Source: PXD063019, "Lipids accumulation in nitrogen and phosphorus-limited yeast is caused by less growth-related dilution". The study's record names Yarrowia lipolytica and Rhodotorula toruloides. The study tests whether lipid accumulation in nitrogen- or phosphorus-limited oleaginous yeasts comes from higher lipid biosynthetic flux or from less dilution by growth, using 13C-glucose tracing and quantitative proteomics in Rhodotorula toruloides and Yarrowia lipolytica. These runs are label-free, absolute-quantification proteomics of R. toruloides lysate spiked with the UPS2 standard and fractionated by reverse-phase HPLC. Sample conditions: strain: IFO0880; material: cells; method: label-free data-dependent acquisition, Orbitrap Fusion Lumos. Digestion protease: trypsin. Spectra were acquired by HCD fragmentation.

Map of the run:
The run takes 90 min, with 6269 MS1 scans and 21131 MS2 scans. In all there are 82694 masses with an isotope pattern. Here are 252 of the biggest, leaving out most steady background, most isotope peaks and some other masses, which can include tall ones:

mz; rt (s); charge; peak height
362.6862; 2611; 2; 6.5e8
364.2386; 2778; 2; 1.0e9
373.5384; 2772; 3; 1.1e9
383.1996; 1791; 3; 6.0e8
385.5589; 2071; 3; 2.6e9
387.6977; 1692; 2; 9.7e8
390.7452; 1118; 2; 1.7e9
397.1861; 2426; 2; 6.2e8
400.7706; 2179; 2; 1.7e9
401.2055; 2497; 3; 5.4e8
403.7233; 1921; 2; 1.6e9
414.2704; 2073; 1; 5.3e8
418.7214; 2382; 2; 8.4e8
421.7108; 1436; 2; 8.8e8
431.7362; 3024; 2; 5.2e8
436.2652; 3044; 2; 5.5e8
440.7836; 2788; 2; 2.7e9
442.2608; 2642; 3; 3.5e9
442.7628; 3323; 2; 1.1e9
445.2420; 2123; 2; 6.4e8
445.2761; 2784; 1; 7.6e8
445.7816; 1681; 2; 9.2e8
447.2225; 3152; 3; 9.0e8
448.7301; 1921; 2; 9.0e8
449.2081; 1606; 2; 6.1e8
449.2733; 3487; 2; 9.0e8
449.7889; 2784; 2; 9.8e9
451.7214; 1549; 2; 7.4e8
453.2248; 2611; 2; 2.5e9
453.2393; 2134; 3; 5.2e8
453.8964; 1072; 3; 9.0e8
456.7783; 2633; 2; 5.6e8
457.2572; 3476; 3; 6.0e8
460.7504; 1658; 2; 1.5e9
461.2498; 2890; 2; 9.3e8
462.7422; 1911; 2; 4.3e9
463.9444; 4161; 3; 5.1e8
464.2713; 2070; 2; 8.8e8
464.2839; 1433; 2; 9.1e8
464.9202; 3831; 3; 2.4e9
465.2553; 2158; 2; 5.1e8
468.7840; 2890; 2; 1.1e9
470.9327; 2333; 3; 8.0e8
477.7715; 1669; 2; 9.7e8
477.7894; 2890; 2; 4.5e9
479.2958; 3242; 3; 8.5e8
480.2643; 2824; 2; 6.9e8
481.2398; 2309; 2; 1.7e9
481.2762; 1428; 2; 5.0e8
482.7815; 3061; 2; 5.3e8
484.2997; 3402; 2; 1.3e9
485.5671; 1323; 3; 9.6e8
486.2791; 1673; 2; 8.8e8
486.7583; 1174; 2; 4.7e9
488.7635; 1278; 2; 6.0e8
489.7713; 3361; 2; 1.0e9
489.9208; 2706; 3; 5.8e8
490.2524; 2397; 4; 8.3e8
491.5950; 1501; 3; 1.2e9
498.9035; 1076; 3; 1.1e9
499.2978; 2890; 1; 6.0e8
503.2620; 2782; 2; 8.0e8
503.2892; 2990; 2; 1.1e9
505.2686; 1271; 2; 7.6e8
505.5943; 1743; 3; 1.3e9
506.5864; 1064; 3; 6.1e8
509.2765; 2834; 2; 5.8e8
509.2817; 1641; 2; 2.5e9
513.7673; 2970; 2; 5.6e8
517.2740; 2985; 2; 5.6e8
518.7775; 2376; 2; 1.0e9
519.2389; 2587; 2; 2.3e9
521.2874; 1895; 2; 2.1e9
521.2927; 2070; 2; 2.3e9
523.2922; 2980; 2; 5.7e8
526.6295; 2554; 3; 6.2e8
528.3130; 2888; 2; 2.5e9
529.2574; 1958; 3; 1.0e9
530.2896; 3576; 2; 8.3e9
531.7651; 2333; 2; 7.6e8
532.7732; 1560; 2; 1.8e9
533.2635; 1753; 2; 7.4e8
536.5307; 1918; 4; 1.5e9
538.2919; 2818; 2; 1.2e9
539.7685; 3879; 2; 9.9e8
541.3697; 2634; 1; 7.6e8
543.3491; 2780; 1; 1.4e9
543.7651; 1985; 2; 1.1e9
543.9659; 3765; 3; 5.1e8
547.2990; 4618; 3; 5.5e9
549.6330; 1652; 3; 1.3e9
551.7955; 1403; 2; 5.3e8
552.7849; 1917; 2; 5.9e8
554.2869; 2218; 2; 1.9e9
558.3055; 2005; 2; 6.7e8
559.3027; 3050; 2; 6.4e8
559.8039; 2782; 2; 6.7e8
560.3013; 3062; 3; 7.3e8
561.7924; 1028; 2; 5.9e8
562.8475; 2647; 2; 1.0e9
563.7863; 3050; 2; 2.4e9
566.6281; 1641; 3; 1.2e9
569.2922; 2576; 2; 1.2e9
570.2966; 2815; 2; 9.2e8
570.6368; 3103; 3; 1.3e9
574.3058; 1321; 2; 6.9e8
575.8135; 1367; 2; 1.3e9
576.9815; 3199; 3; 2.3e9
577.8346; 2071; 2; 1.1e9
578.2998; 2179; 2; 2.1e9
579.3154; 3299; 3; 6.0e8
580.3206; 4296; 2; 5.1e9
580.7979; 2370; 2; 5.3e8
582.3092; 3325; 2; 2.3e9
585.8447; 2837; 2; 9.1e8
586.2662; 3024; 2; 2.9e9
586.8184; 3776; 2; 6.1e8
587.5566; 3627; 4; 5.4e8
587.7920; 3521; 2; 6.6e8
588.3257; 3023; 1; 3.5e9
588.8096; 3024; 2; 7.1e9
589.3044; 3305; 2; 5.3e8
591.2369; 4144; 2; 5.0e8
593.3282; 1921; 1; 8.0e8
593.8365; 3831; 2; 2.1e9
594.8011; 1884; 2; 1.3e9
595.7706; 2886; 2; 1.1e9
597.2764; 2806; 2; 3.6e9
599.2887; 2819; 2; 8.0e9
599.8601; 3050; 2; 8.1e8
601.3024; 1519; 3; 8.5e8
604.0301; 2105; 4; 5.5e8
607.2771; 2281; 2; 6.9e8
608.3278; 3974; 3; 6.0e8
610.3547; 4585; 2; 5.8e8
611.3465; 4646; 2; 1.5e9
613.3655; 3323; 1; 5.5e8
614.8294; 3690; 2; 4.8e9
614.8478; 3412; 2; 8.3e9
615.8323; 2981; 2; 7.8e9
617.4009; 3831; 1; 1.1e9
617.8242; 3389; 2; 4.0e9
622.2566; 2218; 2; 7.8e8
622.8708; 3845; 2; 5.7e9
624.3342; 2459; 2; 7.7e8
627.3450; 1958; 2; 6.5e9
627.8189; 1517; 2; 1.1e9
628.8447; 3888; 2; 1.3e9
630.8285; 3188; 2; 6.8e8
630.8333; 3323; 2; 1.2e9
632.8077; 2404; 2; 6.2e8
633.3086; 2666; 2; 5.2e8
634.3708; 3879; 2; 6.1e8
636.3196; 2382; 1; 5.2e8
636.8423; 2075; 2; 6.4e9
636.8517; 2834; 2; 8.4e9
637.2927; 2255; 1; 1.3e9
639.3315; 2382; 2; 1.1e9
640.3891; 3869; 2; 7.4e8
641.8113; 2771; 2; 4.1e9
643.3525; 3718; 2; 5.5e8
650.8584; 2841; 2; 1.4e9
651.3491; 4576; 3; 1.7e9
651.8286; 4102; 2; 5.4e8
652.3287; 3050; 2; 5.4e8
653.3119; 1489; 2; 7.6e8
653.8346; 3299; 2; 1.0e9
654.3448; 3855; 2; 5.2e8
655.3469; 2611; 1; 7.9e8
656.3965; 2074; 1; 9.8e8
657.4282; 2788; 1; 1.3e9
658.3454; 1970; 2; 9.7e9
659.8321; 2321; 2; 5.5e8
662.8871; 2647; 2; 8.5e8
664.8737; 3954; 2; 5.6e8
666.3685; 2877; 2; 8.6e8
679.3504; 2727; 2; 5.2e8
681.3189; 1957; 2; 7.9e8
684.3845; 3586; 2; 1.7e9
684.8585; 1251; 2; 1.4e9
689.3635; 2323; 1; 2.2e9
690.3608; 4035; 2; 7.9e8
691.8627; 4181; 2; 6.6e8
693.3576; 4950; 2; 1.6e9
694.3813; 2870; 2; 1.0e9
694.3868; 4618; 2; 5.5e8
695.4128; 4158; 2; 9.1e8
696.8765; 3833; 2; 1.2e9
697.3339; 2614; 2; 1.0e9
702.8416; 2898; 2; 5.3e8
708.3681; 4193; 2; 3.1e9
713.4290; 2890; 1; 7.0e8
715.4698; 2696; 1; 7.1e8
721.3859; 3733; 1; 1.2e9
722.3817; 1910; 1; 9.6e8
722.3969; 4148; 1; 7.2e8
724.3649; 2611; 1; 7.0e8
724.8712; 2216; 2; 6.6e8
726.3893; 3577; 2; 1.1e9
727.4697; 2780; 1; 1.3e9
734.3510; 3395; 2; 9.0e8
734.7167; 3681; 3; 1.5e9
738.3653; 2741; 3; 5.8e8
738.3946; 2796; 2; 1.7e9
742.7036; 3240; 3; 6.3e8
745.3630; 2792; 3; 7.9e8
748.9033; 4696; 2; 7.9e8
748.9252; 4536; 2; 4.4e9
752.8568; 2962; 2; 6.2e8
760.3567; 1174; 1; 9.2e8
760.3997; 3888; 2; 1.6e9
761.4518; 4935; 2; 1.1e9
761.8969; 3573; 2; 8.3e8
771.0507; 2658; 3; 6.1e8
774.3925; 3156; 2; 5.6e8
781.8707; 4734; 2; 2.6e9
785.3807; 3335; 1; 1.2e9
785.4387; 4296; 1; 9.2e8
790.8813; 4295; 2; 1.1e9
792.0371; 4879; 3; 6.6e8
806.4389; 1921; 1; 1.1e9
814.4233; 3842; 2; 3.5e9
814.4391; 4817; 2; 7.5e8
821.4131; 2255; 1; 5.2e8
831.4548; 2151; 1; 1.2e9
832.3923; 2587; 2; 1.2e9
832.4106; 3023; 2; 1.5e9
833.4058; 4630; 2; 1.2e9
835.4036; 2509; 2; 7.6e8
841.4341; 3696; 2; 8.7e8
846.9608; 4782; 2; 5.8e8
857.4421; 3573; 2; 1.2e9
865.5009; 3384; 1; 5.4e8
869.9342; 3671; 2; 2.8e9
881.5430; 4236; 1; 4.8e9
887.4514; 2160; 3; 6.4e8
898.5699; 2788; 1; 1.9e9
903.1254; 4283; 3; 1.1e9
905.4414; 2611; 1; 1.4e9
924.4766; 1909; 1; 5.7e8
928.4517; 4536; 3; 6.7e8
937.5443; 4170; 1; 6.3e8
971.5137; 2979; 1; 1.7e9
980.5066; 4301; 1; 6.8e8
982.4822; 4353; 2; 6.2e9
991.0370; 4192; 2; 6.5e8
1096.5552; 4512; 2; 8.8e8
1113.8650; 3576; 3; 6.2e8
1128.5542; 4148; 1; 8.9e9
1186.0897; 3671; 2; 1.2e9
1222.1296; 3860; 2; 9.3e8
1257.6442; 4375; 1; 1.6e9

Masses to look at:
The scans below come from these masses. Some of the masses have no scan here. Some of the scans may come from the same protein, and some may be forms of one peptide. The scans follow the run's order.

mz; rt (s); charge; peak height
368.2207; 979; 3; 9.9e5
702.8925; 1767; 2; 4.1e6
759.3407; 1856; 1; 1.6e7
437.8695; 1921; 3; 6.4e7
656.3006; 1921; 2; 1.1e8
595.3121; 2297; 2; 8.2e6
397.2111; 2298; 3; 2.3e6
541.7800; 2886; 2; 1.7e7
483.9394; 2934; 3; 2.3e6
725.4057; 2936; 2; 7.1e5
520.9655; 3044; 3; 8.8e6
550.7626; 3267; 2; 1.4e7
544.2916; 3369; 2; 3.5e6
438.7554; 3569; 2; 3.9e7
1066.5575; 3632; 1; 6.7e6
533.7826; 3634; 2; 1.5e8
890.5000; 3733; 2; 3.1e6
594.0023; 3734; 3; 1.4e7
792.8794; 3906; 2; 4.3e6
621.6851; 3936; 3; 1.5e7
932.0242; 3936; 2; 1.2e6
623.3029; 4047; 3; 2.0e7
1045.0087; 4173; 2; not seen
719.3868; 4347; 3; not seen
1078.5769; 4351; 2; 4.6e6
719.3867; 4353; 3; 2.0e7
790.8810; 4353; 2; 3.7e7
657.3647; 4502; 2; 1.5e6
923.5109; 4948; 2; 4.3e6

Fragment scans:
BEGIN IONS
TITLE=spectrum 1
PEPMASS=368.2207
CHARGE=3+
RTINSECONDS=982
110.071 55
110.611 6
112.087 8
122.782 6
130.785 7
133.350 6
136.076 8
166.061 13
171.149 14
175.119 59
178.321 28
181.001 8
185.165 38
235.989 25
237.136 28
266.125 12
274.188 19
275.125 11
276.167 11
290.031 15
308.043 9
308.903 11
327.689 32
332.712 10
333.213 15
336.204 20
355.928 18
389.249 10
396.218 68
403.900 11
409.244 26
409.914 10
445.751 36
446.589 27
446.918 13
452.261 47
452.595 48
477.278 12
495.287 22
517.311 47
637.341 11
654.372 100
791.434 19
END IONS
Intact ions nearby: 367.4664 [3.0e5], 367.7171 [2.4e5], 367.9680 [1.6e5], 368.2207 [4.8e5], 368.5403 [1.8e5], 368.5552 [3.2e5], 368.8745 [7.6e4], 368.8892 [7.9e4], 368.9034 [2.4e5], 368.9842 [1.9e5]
Likeliest peptide: IVVHHQITR
P(correct): 0.99
Source protein: FGENESH: predicted gene_8.424 protein (FGENESH: predicted gene_8.424, A0A0K3CIB7)
Matched peaks:
y1: 175.119
y2: 276.167
y3: 389.249
y4: 517.311
y5: 654.372
y5++: 327.689
y6: 791.434
y6++: 396.218
y7++: 445.751
y8++: 495.287
y5-NH3: 637.341
a2: 185.165
int(VH): 237.136
int(HQ): 266.125
int(HH): 275.125
int(VVH): 336.204
immonium H: 110.071
immonium R-NH3: 112.087

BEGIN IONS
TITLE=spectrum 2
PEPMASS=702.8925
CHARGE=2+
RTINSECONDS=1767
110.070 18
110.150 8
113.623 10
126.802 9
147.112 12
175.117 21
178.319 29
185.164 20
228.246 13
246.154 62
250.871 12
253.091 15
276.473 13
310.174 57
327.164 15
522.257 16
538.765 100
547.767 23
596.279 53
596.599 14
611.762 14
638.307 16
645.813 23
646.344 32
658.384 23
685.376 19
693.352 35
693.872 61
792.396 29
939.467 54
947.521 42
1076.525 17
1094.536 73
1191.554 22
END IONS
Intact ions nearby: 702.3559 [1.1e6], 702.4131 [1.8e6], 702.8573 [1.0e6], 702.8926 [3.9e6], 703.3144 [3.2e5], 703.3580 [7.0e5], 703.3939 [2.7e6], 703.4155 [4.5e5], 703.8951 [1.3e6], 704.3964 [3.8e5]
Likeliest peptide: no reliable match

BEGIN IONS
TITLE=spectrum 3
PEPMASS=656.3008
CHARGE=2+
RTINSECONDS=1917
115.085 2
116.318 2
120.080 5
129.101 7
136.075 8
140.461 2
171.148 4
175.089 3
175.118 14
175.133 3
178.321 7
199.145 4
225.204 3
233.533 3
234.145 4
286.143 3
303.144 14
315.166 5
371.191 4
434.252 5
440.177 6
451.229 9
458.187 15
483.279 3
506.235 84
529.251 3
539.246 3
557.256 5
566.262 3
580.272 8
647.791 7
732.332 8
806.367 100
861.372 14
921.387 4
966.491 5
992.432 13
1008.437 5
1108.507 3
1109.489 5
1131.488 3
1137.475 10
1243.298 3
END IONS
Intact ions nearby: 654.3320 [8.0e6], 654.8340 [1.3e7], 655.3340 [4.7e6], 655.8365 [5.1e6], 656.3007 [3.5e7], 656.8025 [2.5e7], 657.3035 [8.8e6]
Likeliest peptide: YRADPEEFER
P(correct): 0.99
Source protein: Eukaryotic translation initiation factor 3 subunit C (NIP1, A0A2T0AEI7)
Matched peaks:
y1: 175.118
y3: 451.229
y4: 580.272
y6: 806.367
y7: 921.387
y8: 992.432
b4: 506.235
b6: 732.332
b7: 861.372
b8: 1008.437
b9: 1137.475
y9-NH3++: 566.262
b2-NH3: 303.144
a9: 1109.489
parent-NH3++: 647.791
immonium F: 120.080
immonium Y: 136.075

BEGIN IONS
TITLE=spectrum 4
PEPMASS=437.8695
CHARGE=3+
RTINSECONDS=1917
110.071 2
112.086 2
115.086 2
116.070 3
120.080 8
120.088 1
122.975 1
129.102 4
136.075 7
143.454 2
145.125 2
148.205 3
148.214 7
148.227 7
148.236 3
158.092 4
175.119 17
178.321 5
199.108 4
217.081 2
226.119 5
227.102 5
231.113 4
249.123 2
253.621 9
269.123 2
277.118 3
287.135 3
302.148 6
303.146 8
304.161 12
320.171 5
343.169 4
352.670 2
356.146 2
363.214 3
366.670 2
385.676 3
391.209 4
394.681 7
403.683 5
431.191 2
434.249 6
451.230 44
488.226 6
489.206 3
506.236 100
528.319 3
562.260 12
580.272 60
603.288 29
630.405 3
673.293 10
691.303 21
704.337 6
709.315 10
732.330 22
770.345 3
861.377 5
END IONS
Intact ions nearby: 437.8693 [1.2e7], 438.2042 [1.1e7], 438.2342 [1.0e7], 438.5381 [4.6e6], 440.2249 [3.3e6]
The same neutral mass as scan 3, at another charge and at about the same time. Recurring here: that scan's b4, b6, b7, y1, y3 and y4.
Likeliest peptide: YRADPEEFER
P(correct): 0.99
Source protein: Eukaryotic translation initiation factor 3 subunit C (NIP1, A0A2T0AEI7)
Matched peaks:
y1: 175.119
y2: 304.161
y3: 451.230
y3++: 226.119
y4: 580.272
y5: 709.315
y6++: 403.683
b2: 320.171
b3: 391.209
b4: 506.236
b4++: 253.621
b5: 603.288
b5++: 302.148
b6: 732.330
b6++: 366.670
b7: 861.377
b7++: 431.191
y1-NH3: 158.092
y2-NH3: 287.135
y4-H2O: 562.260
y5-H2O: 691.303
y6-H2O++: 394.681
b2-NH3: 303.146
b4-H2O: 488.226
b4-NH3: 489.206
a3: 363.214
a6: 704.337
int(PE-CO): 199.108
int(PE): 227.102
int(EF-CO): 249.123
int(EF): 277.118
int(PEE): 356.146
immonium R-NH3: 112.086
immonium F: 120.080
immonium Y: 136.075

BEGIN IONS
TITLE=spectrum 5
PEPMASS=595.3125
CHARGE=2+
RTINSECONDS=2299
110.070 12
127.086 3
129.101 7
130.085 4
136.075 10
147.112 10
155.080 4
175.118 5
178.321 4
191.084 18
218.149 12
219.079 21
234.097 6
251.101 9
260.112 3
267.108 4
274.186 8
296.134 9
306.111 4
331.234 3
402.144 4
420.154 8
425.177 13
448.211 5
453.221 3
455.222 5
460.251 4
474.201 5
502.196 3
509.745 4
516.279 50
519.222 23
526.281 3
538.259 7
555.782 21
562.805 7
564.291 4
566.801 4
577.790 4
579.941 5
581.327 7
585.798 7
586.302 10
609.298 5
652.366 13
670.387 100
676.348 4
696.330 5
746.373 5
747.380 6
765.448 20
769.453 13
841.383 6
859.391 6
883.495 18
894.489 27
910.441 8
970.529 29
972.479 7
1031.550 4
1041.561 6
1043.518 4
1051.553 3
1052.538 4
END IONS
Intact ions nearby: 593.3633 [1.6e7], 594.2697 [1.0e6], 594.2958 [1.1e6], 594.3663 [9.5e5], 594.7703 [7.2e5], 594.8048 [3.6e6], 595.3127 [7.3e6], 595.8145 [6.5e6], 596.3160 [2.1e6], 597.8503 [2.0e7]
Likeliest peptide: GTHELASYLAK
P(correct): 0.99
Source protein: FGENESH: predicted gene_8.424 protein (FGENESH: predicted gene_8.424, A0A0K3CIB7)
Matched peaks:
y1: 147.112
y2: 218.149
y3: 331.234
y5: 581.327
y6: 652.366
y7: 765.448
y8: 894.489
y9: 1031.550
y9++: 516.279
y10++: 566.801
b3: 296.134
b4: 425.177
b5: 538.259
b6: 609.298
b7: 696.330
b8: 859.391
b9: 972.479
b10: 1043.518
y1-H2O: 129.101
y1-NH3: 130.085
b8-H2O: 841.383
parent-H2O++: 586.302
immonium H: 110.070
immonium Y: 136.075

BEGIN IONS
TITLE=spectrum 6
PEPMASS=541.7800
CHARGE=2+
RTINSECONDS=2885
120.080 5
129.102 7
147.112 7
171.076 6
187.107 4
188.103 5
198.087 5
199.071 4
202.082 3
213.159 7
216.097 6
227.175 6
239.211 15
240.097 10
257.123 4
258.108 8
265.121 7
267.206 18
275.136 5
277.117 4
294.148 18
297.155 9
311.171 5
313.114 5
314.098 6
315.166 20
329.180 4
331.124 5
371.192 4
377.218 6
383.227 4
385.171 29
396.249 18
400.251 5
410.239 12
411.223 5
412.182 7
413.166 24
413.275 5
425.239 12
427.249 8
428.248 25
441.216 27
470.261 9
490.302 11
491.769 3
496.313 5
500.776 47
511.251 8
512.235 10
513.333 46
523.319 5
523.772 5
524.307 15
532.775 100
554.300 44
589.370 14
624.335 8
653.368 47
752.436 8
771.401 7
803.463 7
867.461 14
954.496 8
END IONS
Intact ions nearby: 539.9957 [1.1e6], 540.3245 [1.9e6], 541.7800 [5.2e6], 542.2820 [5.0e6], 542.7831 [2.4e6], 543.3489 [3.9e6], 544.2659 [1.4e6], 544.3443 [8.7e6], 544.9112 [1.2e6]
Likeliest peptide: QSDVVLFM(ox)K
P(correct): 0.99
Source protein: RHTO0S04e09208g1_1 (RHTO0S_04e09208g, A0A061ARI3)
Matched peaks:
y1: 147.112
y2: 294.148
y3: 441.216
y4: 554.300
y5: 653.368
y6: 752.436
y7: 867.461
y8: 954.496
b2: 216.097
b3: 331.124
y1-H2O: 129.102
y2-NH3: 277.117
y3-CH4SO: 377.218
y4-CH4SO: 490.302
y5-CH4SO: 589.370
y7-CH4SO: 803.463
b2-H2O: 198.087
b2-NH3: 199.071
b3-H2O: 313.114
b3-NH3: 314.098
b4-H2O: 412.182
b4-NH3: 413.166
b5-H2O: 511.251
b5-NH3: 512.235
b6-H2O: 624.335
b7-H2O: 771.401
a2: 188.103
parent-H2O++: 532.775
int(VL): 213.159
immonium F: 120.080

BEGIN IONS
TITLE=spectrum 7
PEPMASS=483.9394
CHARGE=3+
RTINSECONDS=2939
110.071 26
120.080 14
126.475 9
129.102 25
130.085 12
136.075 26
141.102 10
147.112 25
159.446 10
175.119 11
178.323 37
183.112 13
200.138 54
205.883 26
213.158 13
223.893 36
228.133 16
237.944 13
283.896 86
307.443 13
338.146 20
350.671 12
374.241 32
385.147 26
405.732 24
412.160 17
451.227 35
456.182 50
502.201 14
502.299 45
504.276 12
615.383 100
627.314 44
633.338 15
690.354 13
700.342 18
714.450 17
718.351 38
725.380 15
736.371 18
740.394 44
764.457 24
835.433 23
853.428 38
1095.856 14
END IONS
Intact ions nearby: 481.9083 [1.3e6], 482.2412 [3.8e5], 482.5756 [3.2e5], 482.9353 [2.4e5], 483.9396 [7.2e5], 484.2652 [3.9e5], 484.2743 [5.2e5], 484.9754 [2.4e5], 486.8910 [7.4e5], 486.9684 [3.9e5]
Likeliest peptide: AEHLPTSVLQAGVK
P(correct): 0.99
Source protein: Ribosomal RNA-processing protein 44 (FGENESH: predicted gene_3.156, A0A0K3C816)
Matched peaks:
y1: 147.112
y4: 374.241
y5: 502.299
y6: 615.383
y7: 714.450
b3: 338.146
b4: 451.227
b8: 835.433
y1-H2O: 129.102
y1-NH3: 130.085
b7-H2O: 718.351
int(AGV): 228.133
immonium H: 110.071

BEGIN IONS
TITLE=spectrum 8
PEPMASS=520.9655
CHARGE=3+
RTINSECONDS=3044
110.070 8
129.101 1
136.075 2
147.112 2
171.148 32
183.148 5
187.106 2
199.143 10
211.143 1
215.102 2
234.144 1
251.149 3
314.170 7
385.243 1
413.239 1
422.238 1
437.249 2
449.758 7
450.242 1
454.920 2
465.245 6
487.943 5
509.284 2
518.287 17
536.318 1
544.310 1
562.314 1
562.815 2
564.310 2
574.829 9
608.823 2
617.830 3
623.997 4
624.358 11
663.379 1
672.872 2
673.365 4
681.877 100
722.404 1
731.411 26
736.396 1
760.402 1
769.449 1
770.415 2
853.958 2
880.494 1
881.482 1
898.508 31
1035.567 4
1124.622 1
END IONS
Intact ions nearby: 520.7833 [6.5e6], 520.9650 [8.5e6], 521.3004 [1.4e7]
Likeliest peptide: unidentified

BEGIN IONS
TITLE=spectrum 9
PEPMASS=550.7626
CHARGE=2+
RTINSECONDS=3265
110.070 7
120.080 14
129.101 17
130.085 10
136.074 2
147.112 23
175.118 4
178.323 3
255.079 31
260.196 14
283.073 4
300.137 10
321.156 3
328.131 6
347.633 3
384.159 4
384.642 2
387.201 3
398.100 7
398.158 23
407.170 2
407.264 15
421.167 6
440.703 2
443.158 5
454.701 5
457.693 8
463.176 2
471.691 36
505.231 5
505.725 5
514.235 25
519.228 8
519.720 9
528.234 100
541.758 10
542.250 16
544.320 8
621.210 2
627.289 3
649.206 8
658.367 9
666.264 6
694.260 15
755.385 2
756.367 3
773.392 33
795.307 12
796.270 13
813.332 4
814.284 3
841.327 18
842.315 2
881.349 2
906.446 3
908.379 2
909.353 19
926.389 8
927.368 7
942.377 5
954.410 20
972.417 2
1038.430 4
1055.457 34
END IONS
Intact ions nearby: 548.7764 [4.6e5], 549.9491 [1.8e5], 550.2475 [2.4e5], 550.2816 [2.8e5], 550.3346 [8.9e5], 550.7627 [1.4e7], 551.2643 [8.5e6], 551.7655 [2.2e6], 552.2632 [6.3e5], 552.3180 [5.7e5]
Likeliest peptide: C(nem)VDNHFLK
P(correct): 0.99
Source protein: FGENESH: predicted gene_8.424 protein (FGENESH: predicted gene_8.424, A0A0K3CIB7)
Matched peaks:
y1: 147.112
y2: 260.196
y3: 407.264
y4: 544.320
y5: 658.367
y6: 773.392
y6++: 387.201
b2: 328.131
b3: 443.158
b5: 694.260
b5++: 347.633
b6: 841.327
b6++: 421.167
b7: 954.410
y1-H2O: 129.101
y1-NH3: 130.085
y6-H2O: 755.385
y6-NH3: 756.367
a2: 300.137
a5: 666.264
a6: 813.332
parent-H2O++: 541.758
parent-NH3++: 542.250
immonium H: 110.070
immonium F: 120.080

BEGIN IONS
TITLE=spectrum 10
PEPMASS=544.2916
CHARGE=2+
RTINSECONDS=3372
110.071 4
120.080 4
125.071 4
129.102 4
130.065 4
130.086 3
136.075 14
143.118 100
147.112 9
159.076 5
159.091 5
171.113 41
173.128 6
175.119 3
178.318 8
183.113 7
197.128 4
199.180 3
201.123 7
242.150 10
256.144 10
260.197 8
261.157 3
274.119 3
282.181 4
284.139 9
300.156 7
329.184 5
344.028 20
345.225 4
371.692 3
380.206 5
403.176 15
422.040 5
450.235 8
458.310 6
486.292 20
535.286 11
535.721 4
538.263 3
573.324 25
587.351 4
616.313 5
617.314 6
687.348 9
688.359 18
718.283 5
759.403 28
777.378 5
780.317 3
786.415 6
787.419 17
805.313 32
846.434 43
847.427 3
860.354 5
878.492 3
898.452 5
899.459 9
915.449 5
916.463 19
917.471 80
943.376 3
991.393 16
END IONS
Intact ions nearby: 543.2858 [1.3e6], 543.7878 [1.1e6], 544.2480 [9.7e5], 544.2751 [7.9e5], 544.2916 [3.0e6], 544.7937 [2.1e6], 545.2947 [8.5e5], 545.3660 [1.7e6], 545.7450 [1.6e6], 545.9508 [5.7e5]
Likeliest peptide: GIASWSPELK
P(correct): 0.99
Source protein: non-specific serine/threonine protein kinase (FGENESH: predicted gene_9.405, A0A0K3CJT9)
Matched peaks:
y1: 147.112
y2: 260.197
y4: 486.292
y5: 573.324
y6: 759.403
y6++: 380.206
y7: 846.434
y8: 917.471
b2: 171.113
b3: 242.150
b4: 329.184
y1-H2O: 129.102
y1-NH3: 130.086
y6-NH3++: 371.692
y8-H2O: 899.459
y8-H2O++: 450.235
a2: 143.118
parent-H2O++: 535.286
int(AS): 159.076
int(SW): 274.119
immonium W: 159.091

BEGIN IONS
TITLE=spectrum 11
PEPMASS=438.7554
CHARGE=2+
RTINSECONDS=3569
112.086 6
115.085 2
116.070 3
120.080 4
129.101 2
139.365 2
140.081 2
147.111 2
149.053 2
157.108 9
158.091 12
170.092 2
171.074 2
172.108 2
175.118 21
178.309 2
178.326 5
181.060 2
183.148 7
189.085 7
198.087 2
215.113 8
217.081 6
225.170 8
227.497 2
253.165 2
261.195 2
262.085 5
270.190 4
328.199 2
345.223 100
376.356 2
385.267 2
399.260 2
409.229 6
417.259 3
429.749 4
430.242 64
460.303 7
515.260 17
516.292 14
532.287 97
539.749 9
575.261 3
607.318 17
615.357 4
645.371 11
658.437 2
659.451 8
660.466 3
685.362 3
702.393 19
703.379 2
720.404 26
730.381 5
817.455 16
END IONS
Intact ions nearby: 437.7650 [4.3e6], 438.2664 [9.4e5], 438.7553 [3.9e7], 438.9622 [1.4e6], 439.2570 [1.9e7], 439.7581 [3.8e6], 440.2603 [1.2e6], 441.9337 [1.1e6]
Likeliest peptide: RIFDGIR
P(correct): 0.65
Source protein: a variant or close relative of non-specific serine/threonine protein kinase (FGENESH: predicted gene_9.405, A0A0K3CJT9), if the peptide is right
Matched peaks:
y1: 175.118
y3: 345.223
y5: 607.318
y6: 720.404
b2: 270.190
b3: 417.259
b4: 532.287
b6: 702.393
y1-H2O: 157.108
y1-NH3: 158.091
y3-NH3: 328.199
y6-NH3: 703.379
b2-NH3: 253.165
b4-NH3: 515.260
b6-NH3: 685.362
parent-H2O++: 429.749
parent-NH3++: 430.242
immonium R-NH3: 112.086
immonium F: 120.080

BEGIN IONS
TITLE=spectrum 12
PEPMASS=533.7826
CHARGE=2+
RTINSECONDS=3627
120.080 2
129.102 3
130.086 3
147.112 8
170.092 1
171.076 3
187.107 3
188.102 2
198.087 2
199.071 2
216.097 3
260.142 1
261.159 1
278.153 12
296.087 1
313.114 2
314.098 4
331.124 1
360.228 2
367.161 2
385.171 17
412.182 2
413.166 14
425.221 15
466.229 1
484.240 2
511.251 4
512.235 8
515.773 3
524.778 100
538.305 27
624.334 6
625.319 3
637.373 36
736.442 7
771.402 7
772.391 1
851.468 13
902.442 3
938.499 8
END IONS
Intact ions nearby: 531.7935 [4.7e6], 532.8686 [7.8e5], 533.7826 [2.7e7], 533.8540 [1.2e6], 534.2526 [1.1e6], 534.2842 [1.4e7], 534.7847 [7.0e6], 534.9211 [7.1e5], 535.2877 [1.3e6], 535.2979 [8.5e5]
Compared with scan 6, the neutral mass is about 15.99 Da lighter. Recurring here: scan 6's b2, b3 and y1. Shifted by that mass: scan 6's y2 to 278.153, y3 to 425.221, y4 to 538.305, y5 to 637.373, y6 to 736.442.
Likeliest peptide: QSDVVLFMK
P(correct): 0.99
Source protein: RHTO0S04e09208g1_1 (RHTO0S_04e09208g, A0A061ARI3)
Matched peaks:
y1: 147.112
y2: 278.153
y3: 425.221
y4: 538.305
y5: 637.373
y6: 736.442
y7: 851.468
y8: 938.499
b2: 216.097
b3: 331.124
y1-H2O: 129.102
y1-NH3: 130.086
y2-H2O: 260.142
b2-H2O: 198.087
b2-NH3: 199.071
b3-H2O: 313.114
b3-NH3: 314.098
b4-H2O: 412.182
b4-NH3: 413.166
b5-H2O: 511.251
b5-NH3: 512.235
b6-H2O: 624.334
b6-NH3: 625.319
b7-H2O: 771.402
b7-NH3: 772.391
b8-H2O: 902.442
a2: 188.102
parent-H2O++: 524.778
int(LF): 261.159
int(VLF): 360.228
immonium F: 120.080

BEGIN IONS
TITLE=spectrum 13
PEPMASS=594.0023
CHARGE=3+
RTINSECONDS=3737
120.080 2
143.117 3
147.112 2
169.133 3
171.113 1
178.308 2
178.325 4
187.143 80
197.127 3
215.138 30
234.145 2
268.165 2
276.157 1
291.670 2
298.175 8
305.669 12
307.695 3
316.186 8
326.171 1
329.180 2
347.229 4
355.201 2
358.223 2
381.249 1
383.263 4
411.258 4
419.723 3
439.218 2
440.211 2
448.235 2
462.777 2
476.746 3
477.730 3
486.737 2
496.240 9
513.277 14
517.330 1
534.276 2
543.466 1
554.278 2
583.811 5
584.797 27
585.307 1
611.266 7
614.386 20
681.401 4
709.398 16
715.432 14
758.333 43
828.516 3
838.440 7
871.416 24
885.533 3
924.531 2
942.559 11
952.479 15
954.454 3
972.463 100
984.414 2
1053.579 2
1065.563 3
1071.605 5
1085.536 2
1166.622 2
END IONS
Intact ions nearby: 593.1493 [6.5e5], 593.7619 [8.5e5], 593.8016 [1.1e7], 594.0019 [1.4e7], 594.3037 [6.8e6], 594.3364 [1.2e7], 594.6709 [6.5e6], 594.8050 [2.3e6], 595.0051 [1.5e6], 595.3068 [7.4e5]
Likeliest peptide: DRLGAPVEGGLTPAVLSK
P(correct): 0.99
Source protein: FGENESH: predicted gene_11.29 protein (FGENESH: predicted gene_11.29, A0A0K3CLT9)
Matched peaks:
y1: 147.112
y2: 234.145
y3: 347.229
y5: 517.330
y6: 614.386
y6++: 307.695
y7: 715.432
y7++: 358.223
y8: 828.516
y9: 885.533
y10: 942.559
y11: 1071.605
b5: 513.277
b6++: 305.669
b7: 709.398
b7++: 355.201
b8: 838.440
b8++: 419.723
b9++: 448.235
b10: 952.479
b10++: 476.746
b11: 1065.563
b12: 1166.622
b12++: 583.811
y4-NH3++: 215.138
y10-H2O++: 462.777
y11-H2O: 1053.579
a7: 681.401
int(APV): 268.165
int(PVE): 326.171
int(GGLT): 329.180
int(PAVL): 381.249
int(PVEGG): 440.211
Probable second peptide in the scan: TLTIFDGYEK (2+), giving y2 276.157, b3 316.186, y3 439.218, y4 496.240, y5 611.266, y6 758.333, y7 871.416, y8 972.463

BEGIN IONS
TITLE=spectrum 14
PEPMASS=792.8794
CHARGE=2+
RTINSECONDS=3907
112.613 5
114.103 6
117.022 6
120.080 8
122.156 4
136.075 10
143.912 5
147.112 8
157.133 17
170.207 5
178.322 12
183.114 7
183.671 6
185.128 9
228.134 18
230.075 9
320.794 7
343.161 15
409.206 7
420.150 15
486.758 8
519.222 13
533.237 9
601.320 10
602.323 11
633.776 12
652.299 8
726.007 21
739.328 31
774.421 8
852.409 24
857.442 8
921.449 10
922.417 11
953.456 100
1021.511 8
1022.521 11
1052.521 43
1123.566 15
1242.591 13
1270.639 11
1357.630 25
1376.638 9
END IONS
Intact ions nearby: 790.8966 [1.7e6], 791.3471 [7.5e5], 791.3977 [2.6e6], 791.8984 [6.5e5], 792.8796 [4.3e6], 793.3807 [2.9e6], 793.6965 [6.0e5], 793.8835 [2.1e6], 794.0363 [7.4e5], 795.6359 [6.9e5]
Likeliest peptide: INDW(kyn)VTISNEFDK
P(correct): 0.90
Source protein: Eukaryotic translation initiation factor 3 subunit C (NIP1, A0A2T0AEI7)
Matched peaks:
y1: 147.112
y3: 409.206
y5: 652.299
y6: 739.328
y7: 852.409
y8: 953.456
y9: 1052.521
y10: 1242.591
y11: 1357.630
b2: 228.134
b3: 343.161
b4: 533.237
int(ND): 230.075
int(NDW(kyn)): 420.150
int(NDW(kyn)V): 519.222
immonium F: 120.080

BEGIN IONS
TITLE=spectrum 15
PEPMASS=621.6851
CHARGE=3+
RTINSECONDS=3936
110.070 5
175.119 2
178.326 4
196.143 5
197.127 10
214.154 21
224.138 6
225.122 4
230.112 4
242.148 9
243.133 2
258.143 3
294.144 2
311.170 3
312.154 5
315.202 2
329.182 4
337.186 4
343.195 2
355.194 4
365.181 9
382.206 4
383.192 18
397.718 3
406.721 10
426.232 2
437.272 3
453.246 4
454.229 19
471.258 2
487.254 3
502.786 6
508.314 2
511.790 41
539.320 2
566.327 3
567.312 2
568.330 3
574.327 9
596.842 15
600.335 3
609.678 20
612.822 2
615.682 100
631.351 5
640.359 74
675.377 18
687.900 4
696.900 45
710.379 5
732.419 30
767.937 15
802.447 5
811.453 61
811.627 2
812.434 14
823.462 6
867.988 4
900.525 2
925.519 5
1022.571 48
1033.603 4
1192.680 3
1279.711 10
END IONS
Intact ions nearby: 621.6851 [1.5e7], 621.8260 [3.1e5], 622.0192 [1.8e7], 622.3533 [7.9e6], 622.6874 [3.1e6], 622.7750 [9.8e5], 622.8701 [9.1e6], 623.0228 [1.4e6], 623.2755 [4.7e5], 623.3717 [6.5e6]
Likeliest peptide: QLSAAISGLPLHTGLQTR
P(correct): 0.99
Source protein: Ribosomal RNA-processing protein 44 (FGENESH: predicted gene_3.156, A0A0K3C816)
Matched peaks:
y1: 175.119
y5: 574.327
y6: 675.377
y7: 812.434
y7++: 406.721
y8: 925.519
y9: 1022.571
y9++: 511.790
y10++: 568.330
y11: 1192.680
y11++: 596.842
y12: 1279.711
y12++: 640.359
y13++: 696.900
y14++: 732.419
y15++: 767.937
y16++: 811.453
y17++: 867.988
b2: 242.148
b3: 329.182
b5: 471.258
y7-H2O++: 397.718
y9-H2O++: 502.786
y12-H2O++: 631.351
y13-H2O++: 687.900
y16-H2O++: 802.447
b2-H2O: 224.138
b2-NH3: 225.122
b3-H2O: 311.170
b3-NH3: 312.154
b4-H2O: 382.206
b4-NH3: 383.192
b5-H2O: 453.246
b5-NH3: 454.229
b6-H2O: 566.327
b6-NH3: 567.312
b8-H2O: 710.379
b9-H2O: 823.462
b11-H2O: 1033.603
a2: 214.154
parent-H2O+++: 615.682
int(QT): 230.112
int(ISG): 258.143
int(LQT): 343.195
int(SGLP): 355.194
immonium H: 110.070

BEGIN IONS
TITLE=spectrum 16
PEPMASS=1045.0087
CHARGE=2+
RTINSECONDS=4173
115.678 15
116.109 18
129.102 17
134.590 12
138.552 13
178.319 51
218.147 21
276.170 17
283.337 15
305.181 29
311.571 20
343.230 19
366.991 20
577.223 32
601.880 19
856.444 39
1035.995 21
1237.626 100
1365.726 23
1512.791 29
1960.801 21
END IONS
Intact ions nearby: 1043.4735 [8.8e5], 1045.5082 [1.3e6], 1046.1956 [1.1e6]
Likeliest peptide: DFDAGAFKPTIEEYSISAK
P(correct): 0.90
Source protein: Urea carboxylase (AAT19DRAFT_9326, A0A2T0A1U7)
Matched peaks:
y2: 218.147
y3: 305.181
y11: 1237.626
y12: 1365.726
y13: 1512.791
y16++: 856.444
b6: 577.223
y1-H2O: 129.102
parent-H2O++: 1035.995
int(FK): 276.170

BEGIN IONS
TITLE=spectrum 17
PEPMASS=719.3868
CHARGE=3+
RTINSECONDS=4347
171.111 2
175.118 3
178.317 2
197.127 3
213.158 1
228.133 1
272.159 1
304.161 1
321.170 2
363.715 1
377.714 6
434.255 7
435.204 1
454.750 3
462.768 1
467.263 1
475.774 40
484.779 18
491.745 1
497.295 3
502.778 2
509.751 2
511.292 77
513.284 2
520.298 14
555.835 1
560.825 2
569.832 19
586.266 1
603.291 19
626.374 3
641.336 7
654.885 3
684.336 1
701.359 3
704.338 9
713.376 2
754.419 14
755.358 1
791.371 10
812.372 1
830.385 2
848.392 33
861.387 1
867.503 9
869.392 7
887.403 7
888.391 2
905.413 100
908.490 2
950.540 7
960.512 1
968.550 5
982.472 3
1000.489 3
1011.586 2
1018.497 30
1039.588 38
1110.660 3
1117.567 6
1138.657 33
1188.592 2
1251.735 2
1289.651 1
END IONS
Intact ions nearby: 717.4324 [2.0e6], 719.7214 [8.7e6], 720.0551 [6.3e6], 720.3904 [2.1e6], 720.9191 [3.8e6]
Likeliest peptide: RVQEQILTAVLGGSTPAMER
P(correct): 0.99
Source protein: BY PROTMAP: gi|647397490|emb|CDR40527.1| RHTO0S05e04566g1_1 [Rhodosporidium toruloides] (FGENESH: predicted gene_6.354, A0A0K3CK21)
Matched peaks:
y1: 175.118
y2: 304.161
y3: 435.204
y5: 603.291
y6: 704.338
y7: 791.371
y8: 848.392
y9: 905.413
y10: 1018.497
y10++: 509.751
y11: 1117.567
y12: 1188.592
y13: 1289.651
b5: 641.336
b5++: 321.170
b6: 754.419
b6++: 377.714
b7: 867.503
b7++: 434.255
b8: 968.550
b8++: 484.779
b9: 1039.588
b9++: 520.298
b10: 1138.657
b10++: 569.832
b11: 1251.735
b11++: 626.374
b12++: 654.885
y5-NH3: 586.266
y8-H2O: 830.385
y9-H2O: 887.403
y9-NH3: 888.391
y10-H2O: 1000.489
b8-H2O: 950.540
b8-H2O++: 475.774
b9-H2O++: 511.292
b10-H2O++: 560.825
a10: 1110.660
parent-H2O+++: 713.376
int(AV): 171.111
int(VL): 213.158
int(VQ): 228.133
int(TAV): 272.159

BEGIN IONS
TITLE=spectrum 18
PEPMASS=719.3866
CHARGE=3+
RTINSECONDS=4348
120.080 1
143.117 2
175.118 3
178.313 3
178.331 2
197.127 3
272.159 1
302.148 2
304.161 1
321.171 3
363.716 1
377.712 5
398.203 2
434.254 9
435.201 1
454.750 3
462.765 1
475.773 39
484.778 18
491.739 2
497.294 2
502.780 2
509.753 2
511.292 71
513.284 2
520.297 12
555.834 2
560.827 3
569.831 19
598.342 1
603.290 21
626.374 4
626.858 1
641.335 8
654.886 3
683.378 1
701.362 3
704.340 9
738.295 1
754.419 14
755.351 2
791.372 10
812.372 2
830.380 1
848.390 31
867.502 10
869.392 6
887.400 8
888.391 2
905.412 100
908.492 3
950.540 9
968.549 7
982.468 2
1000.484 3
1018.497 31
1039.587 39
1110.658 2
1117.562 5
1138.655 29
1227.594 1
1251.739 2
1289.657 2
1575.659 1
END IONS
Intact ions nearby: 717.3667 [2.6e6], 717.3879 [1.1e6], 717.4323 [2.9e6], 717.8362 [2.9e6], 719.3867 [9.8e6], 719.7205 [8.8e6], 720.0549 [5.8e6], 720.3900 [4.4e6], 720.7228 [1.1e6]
Same precursor as scan 17 and at about the same time. Recurring here: scan 17's y6, y7, y8, y9, y10, y10++, y11 and y13.
Likeliest peptide: RVQEQILTAVLGGSTPAMER
P(correct): 0.99
Source protein: BY PROTMAP: gi|647397490|emb|CDR40527.1| RHTO0S05e04566g1_1 [Rhodosporidium toruloides] (FGENESH: predicted gene_6.354, A0A0K3CK21)
Matched peaks:
y1: 175.118
y2: 304.161
y3: 435.201
y5: 603.290
y5++: 302.148
y6: 704.340
y7: 791.372
y8: 848.390
y9: 905.412
y10: 1018.497
y10++: 509.753
y11: 1117.562
y13: 1289.657
b5: 641.335
b5++: 321.171
b6: 754.419
b6++: 377.712
b7: 867.502
b7++: 434.254
b8: 968.549
b8++: 484.778
b9: 1039.587
b9++: 520.297
b10: 1138.655
b10++: 569.831
b11: 1251.739
b11++: 626.374
b12++: 654.886
y8-H2O: 830.380
y9-H2O: 887.400
y9-NH3: 888.391
y10-H2O: 1000.484
b2-NH3++: 120.080
b8-H2O: 950.540
b8-H2O++: 475.773
b9-H2O++: 511.292
b10-H2O++: 560.827
a10: 1110.658
int(TAV): 272.159

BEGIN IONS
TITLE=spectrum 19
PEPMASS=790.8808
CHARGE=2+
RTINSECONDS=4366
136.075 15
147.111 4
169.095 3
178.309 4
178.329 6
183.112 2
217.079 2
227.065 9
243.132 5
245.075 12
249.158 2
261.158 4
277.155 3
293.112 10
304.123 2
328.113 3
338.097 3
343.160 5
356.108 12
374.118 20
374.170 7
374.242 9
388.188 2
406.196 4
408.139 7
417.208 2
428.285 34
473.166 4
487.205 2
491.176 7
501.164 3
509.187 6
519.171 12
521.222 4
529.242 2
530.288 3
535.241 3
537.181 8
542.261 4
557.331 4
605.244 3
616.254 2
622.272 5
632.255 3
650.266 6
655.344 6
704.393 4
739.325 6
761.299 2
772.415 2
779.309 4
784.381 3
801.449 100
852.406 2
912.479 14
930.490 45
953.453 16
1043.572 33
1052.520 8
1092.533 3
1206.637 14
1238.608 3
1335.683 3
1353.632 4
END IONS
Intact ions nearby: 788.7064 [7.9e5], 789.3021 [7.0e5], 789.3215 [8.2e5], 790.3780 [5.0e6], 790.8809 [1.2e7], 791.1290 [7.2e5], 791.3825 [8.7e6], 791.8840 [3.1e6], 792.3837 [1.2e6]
Against scan 14, the neutral mass is about 4.00 Da lighter. Recurring here: that scan's b3, y1, y6, y7, y8 and y9. Shifted by that mass: scan 14's b4 to 529.242, y10 to 1238.608, y11 to 1353.632.
Likeliest peptide: INDWVTISNEFDK
P(correct): 0.90
Source protein: Eukaryotic translation initiation factor 3 subunit C (NIP1, A0A2T0AEI7)
Matched peaks:
y1: 147.111
y6: 739.325
y7: 852.406
y8: 953.453
y9: 1052.520
y10: 1238.608
y11: 1353.632
b3: 343.160
b4: 529.242
y4-NH3: 521.222
Probable second peptide in the scan: EDEYLEPFEPAIK (2+), giving b2 245.075, b3 374.118, y4 428.285, b4 537.181, y5 557.331, b5 650.266, y6 704.393, b6 779.309, y7 801.449, y8 930.490, y9 1043.572, y10 1206.637, y11 1335.683

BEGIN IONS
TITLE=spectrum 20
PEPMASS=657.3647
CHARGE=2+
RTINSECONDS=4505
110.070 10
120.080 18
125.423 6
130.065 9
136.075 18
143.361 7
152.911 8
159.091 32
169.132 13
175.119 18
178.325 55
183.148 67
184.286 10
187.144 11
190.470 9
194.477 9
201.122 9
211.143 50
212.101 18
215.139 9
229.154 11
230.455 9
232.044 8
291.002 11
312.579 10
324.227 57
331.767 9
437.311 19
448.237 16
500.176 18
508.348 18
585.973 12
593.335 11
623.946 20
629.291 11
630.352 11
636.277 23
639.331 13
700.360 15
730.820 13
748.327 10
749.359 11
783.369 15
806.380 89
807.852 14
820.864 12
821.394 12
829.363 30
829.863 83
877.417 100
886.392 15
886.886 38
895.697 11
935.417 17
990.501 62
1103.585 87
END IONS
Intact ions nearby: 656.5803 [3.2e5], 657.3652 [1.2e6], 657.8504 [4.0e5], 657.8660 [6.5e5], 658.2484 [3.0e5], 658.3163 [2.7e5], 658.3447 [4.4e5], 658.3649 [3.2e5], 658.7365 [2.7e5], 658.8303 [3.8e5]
Likeliest peptide: PILLAGLESMNR
P(correct): 0.99
Source protein: Ribosomal RNA-processing protein 44 (FGENESH: predicted gene_3.156, A0A0K3C816)
Matched peaks:
y1: 175.119
y5: 636.277
y6: 749.359
y7: 806.380
y8: 877.417
y9: 990.501
y10: 1103.585
b2: 211.143
b3: 324.227
b4: 437.311
b5: 508.348
a2: 183.148

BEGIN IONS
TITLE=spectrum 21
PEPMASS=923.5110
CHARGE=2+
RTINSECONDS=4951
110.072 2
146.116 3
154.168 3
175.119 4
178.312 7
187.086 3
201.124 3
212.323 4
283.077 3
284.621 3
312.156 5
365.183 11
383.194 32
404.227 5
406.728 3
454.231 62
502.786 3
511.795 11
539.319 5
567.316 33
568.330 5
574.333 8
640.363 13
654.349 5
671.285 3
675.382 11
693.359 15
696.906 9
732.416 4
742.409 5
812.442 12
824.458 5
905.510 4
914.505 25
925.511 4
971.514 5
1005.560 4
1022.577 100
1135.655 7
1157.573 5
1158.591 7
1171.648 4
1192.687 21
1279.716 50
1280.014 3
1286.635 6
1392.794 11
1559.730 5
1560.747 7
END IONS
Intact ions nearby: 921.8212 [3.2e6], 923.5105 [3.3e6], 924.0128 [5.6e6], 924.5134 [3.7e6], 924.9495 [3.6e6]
Against scan 15, the neutral mass is about 17.03 Da lighter. Recurring here: scan 15's y9, y9++, y10++, y11, y12, y12++, y13++ and y14++. Shifted by that mass: scan 15's b3 to 312.156, b5 to 454.231.
Likeliest peptide: (pyro)-QLSAAISGLPLHTGLQTR
P(correct): 0.99
Source protein: Ribosomal RNA-processing protein 44 (FGENESH: predicted gene_3.156, A0A0K3C816)
Matched peaks:
y1: 175.119
y3: 404.227
y5: 574.333
y6: 675.382
y7: 812.442
y9: 1022.577
y9++: 511.795
y10: 1135.655
y10++: 568.330
y11: 1192.687
y12: 1279.716
y12++: 640.363
y13: 1392.794
y13++: 696.906
y14++: 732.416
b3: 312.156
b4: 383.194
b5: 454.231
b6: 567.316
b7: 654.349
b9: 824.458
b12: 1171.648
y9-NH3: 1005.560
y9-H2O++: 502.786
b4-H2O: 365.183
b8-H2O: 693.359
a6: 539.319
parent-H2O++: 914.505
int(LS): 201.124
immonium H: 110.072

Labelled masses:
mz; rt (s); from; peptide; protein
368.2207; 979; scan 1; IVVHHQITR; FGENESH: predicted gene_8.424 protein (A0A0K3CIB7)
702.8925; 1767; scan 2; not assigned; -
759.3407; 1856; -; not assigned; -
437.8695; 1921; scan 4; YRADPEEFER; NIP1
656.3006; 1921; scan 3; YRADPEEFER; NIP1
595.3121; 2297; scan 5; GTHELASYLAK; FGENESH: predicted gene_8.424 protein (A0A0K3CIB7)
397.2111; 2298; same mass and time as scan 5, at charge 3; GTHELASYLAK; FGENESH: predicted gene_8.424 protein (A0A0K3CIB7)
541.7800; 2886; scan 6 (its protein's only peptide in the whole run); QSDVVLFM(ox)K; RHTO0S04e09208g1_1 (A0A061ARI3) (rests on one peptide)
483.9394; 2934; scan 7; AEHLPTSVLQAGVK; Ribosomal RNA-processing protein 44 (A0A0K3C816)
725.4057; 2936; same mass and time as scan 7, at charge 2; AEHLPTSVLQAGVK; Ribosomal RNA-processing protein 44 (A0A0K3C816)
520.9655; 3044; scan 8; not assigned; -
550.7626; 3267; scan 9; C(nem)VDNHFLK; FGENESH: predicted gene_8.424 protein (A0A0K3CIB7)
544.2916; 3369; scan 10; GIASWSPELK; non-specific serine/threonine protein kinase (A0A0K3CJT9)
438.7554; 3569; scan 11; RIFDGIR (uncertain); a variant or close relative of non-specific serine/threonine protein kinase (A0A0K3CJT9), if the peptide is right
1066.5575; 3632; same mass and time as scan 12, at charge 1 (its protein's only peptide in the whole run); QSDVVLFMK; RHTO0S04e09208g1_1 (A0A061ARI3) (rests on one peptide)
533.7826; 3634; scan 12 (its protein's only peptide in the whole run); QSDVVLFMK; RHTO0S04e09208g1_1 (A0A061ARI3) (rests on one peptide)
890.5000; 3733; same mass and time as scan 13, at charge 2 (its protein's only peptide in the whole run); DRLGAPVEGGLTPAVLSK; FGENESH: predicted gene_11.29 protein (A0A0K3CLT9) (rests on one peptide)
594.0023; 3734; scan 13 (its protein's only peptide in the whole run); DRLGAPVEGGLTPAVLSK; FGENESH: predicted gene_11.29 protein (A0A0K3CLT9) (rests on one peptide)
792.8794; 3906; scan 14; INDW(kyn)VTISNEFDK; NIP1
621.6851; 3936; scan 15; QLSAAISGLPLHTGLQTR; Ribosomal RNA-processing protein 44 (A0A0K3C816)
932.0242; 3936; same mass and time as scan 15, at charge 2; QLSAAISGLPLHTGLQTR; Ribosomal RNA-processing protein 44 (A0A0K3C816)
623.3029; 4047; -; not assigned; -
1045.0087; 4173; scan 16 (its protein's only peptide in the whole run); DFDAGAFKPTIEEYSISAK; Urea carboxylase (A0A2T0A1U7) (rests on one peptide)
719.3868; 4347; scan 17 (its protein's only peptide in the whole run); RVQEQILTAVLGGSTPAMER; BY PROTMAP: gi|647397490|emb|CDR40527.1| RHTO0S05e04566g1_1 [Rhodosporidium toruloides] (A0A0K3CK21) (rests on one peptide)
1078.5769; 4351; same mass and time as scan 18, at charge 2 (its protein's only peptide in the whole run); RVQEQILTAVLGGSTPAMER; BY PROTMAP: gi|647397490|emb|CDR40527.1| RHTO0S05e04566g1_1 [Rhodosporidium toruloides] (A0A0K3CK21) (rests on one peptide)
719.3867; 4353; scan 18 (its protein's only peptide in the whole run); RVQEQILTAVLGGSTPAMER; BY PROTMAP: gi|647397490|emb|CDR40527.1| RHTO0S05e04566g1_1 [Rhodosporidium toruloides] (A0A0K3CK21) (rests on one peptide)
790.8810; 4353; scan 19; INDWVTISNEFDK; NIP1
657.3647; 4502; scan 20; PILLAGLESMNR; Ribosomal RNA-processing protein 44 (A0A0K3C816)
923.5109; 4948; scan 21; (pyro)-QLSAAISGLPLHTGLQTR; Ribosomal RNA-processing protein 44 (A0A0K3C816)

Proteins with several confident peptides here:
- Scans 1, 5 and 9: 3 peptides of FGENESH: predicted gene_8.424 protein (FGENESH: predicted gene_8.424, A0A0K3CIB7). These scans cover residues 300-307, 310-320 and 368-376 of its 433 residues.
- Scans 3, 4, 14 and 19: 2 peptides of Eukaryotic translation initiation factor 3 subunit C (NIP1, A0A2T0AEI7). These scans cover residues 59-71 and 140-149 of its 834 residues.
- Scans 7, 15, 20 and 21: 3 peptides of Ribosomal RNA-processing protein 44 (FGENESH: predicted gene_3.156, A0A0K3C816). These scans cover residues 269-282, 311-322 and 860-877 of its 1020 residues.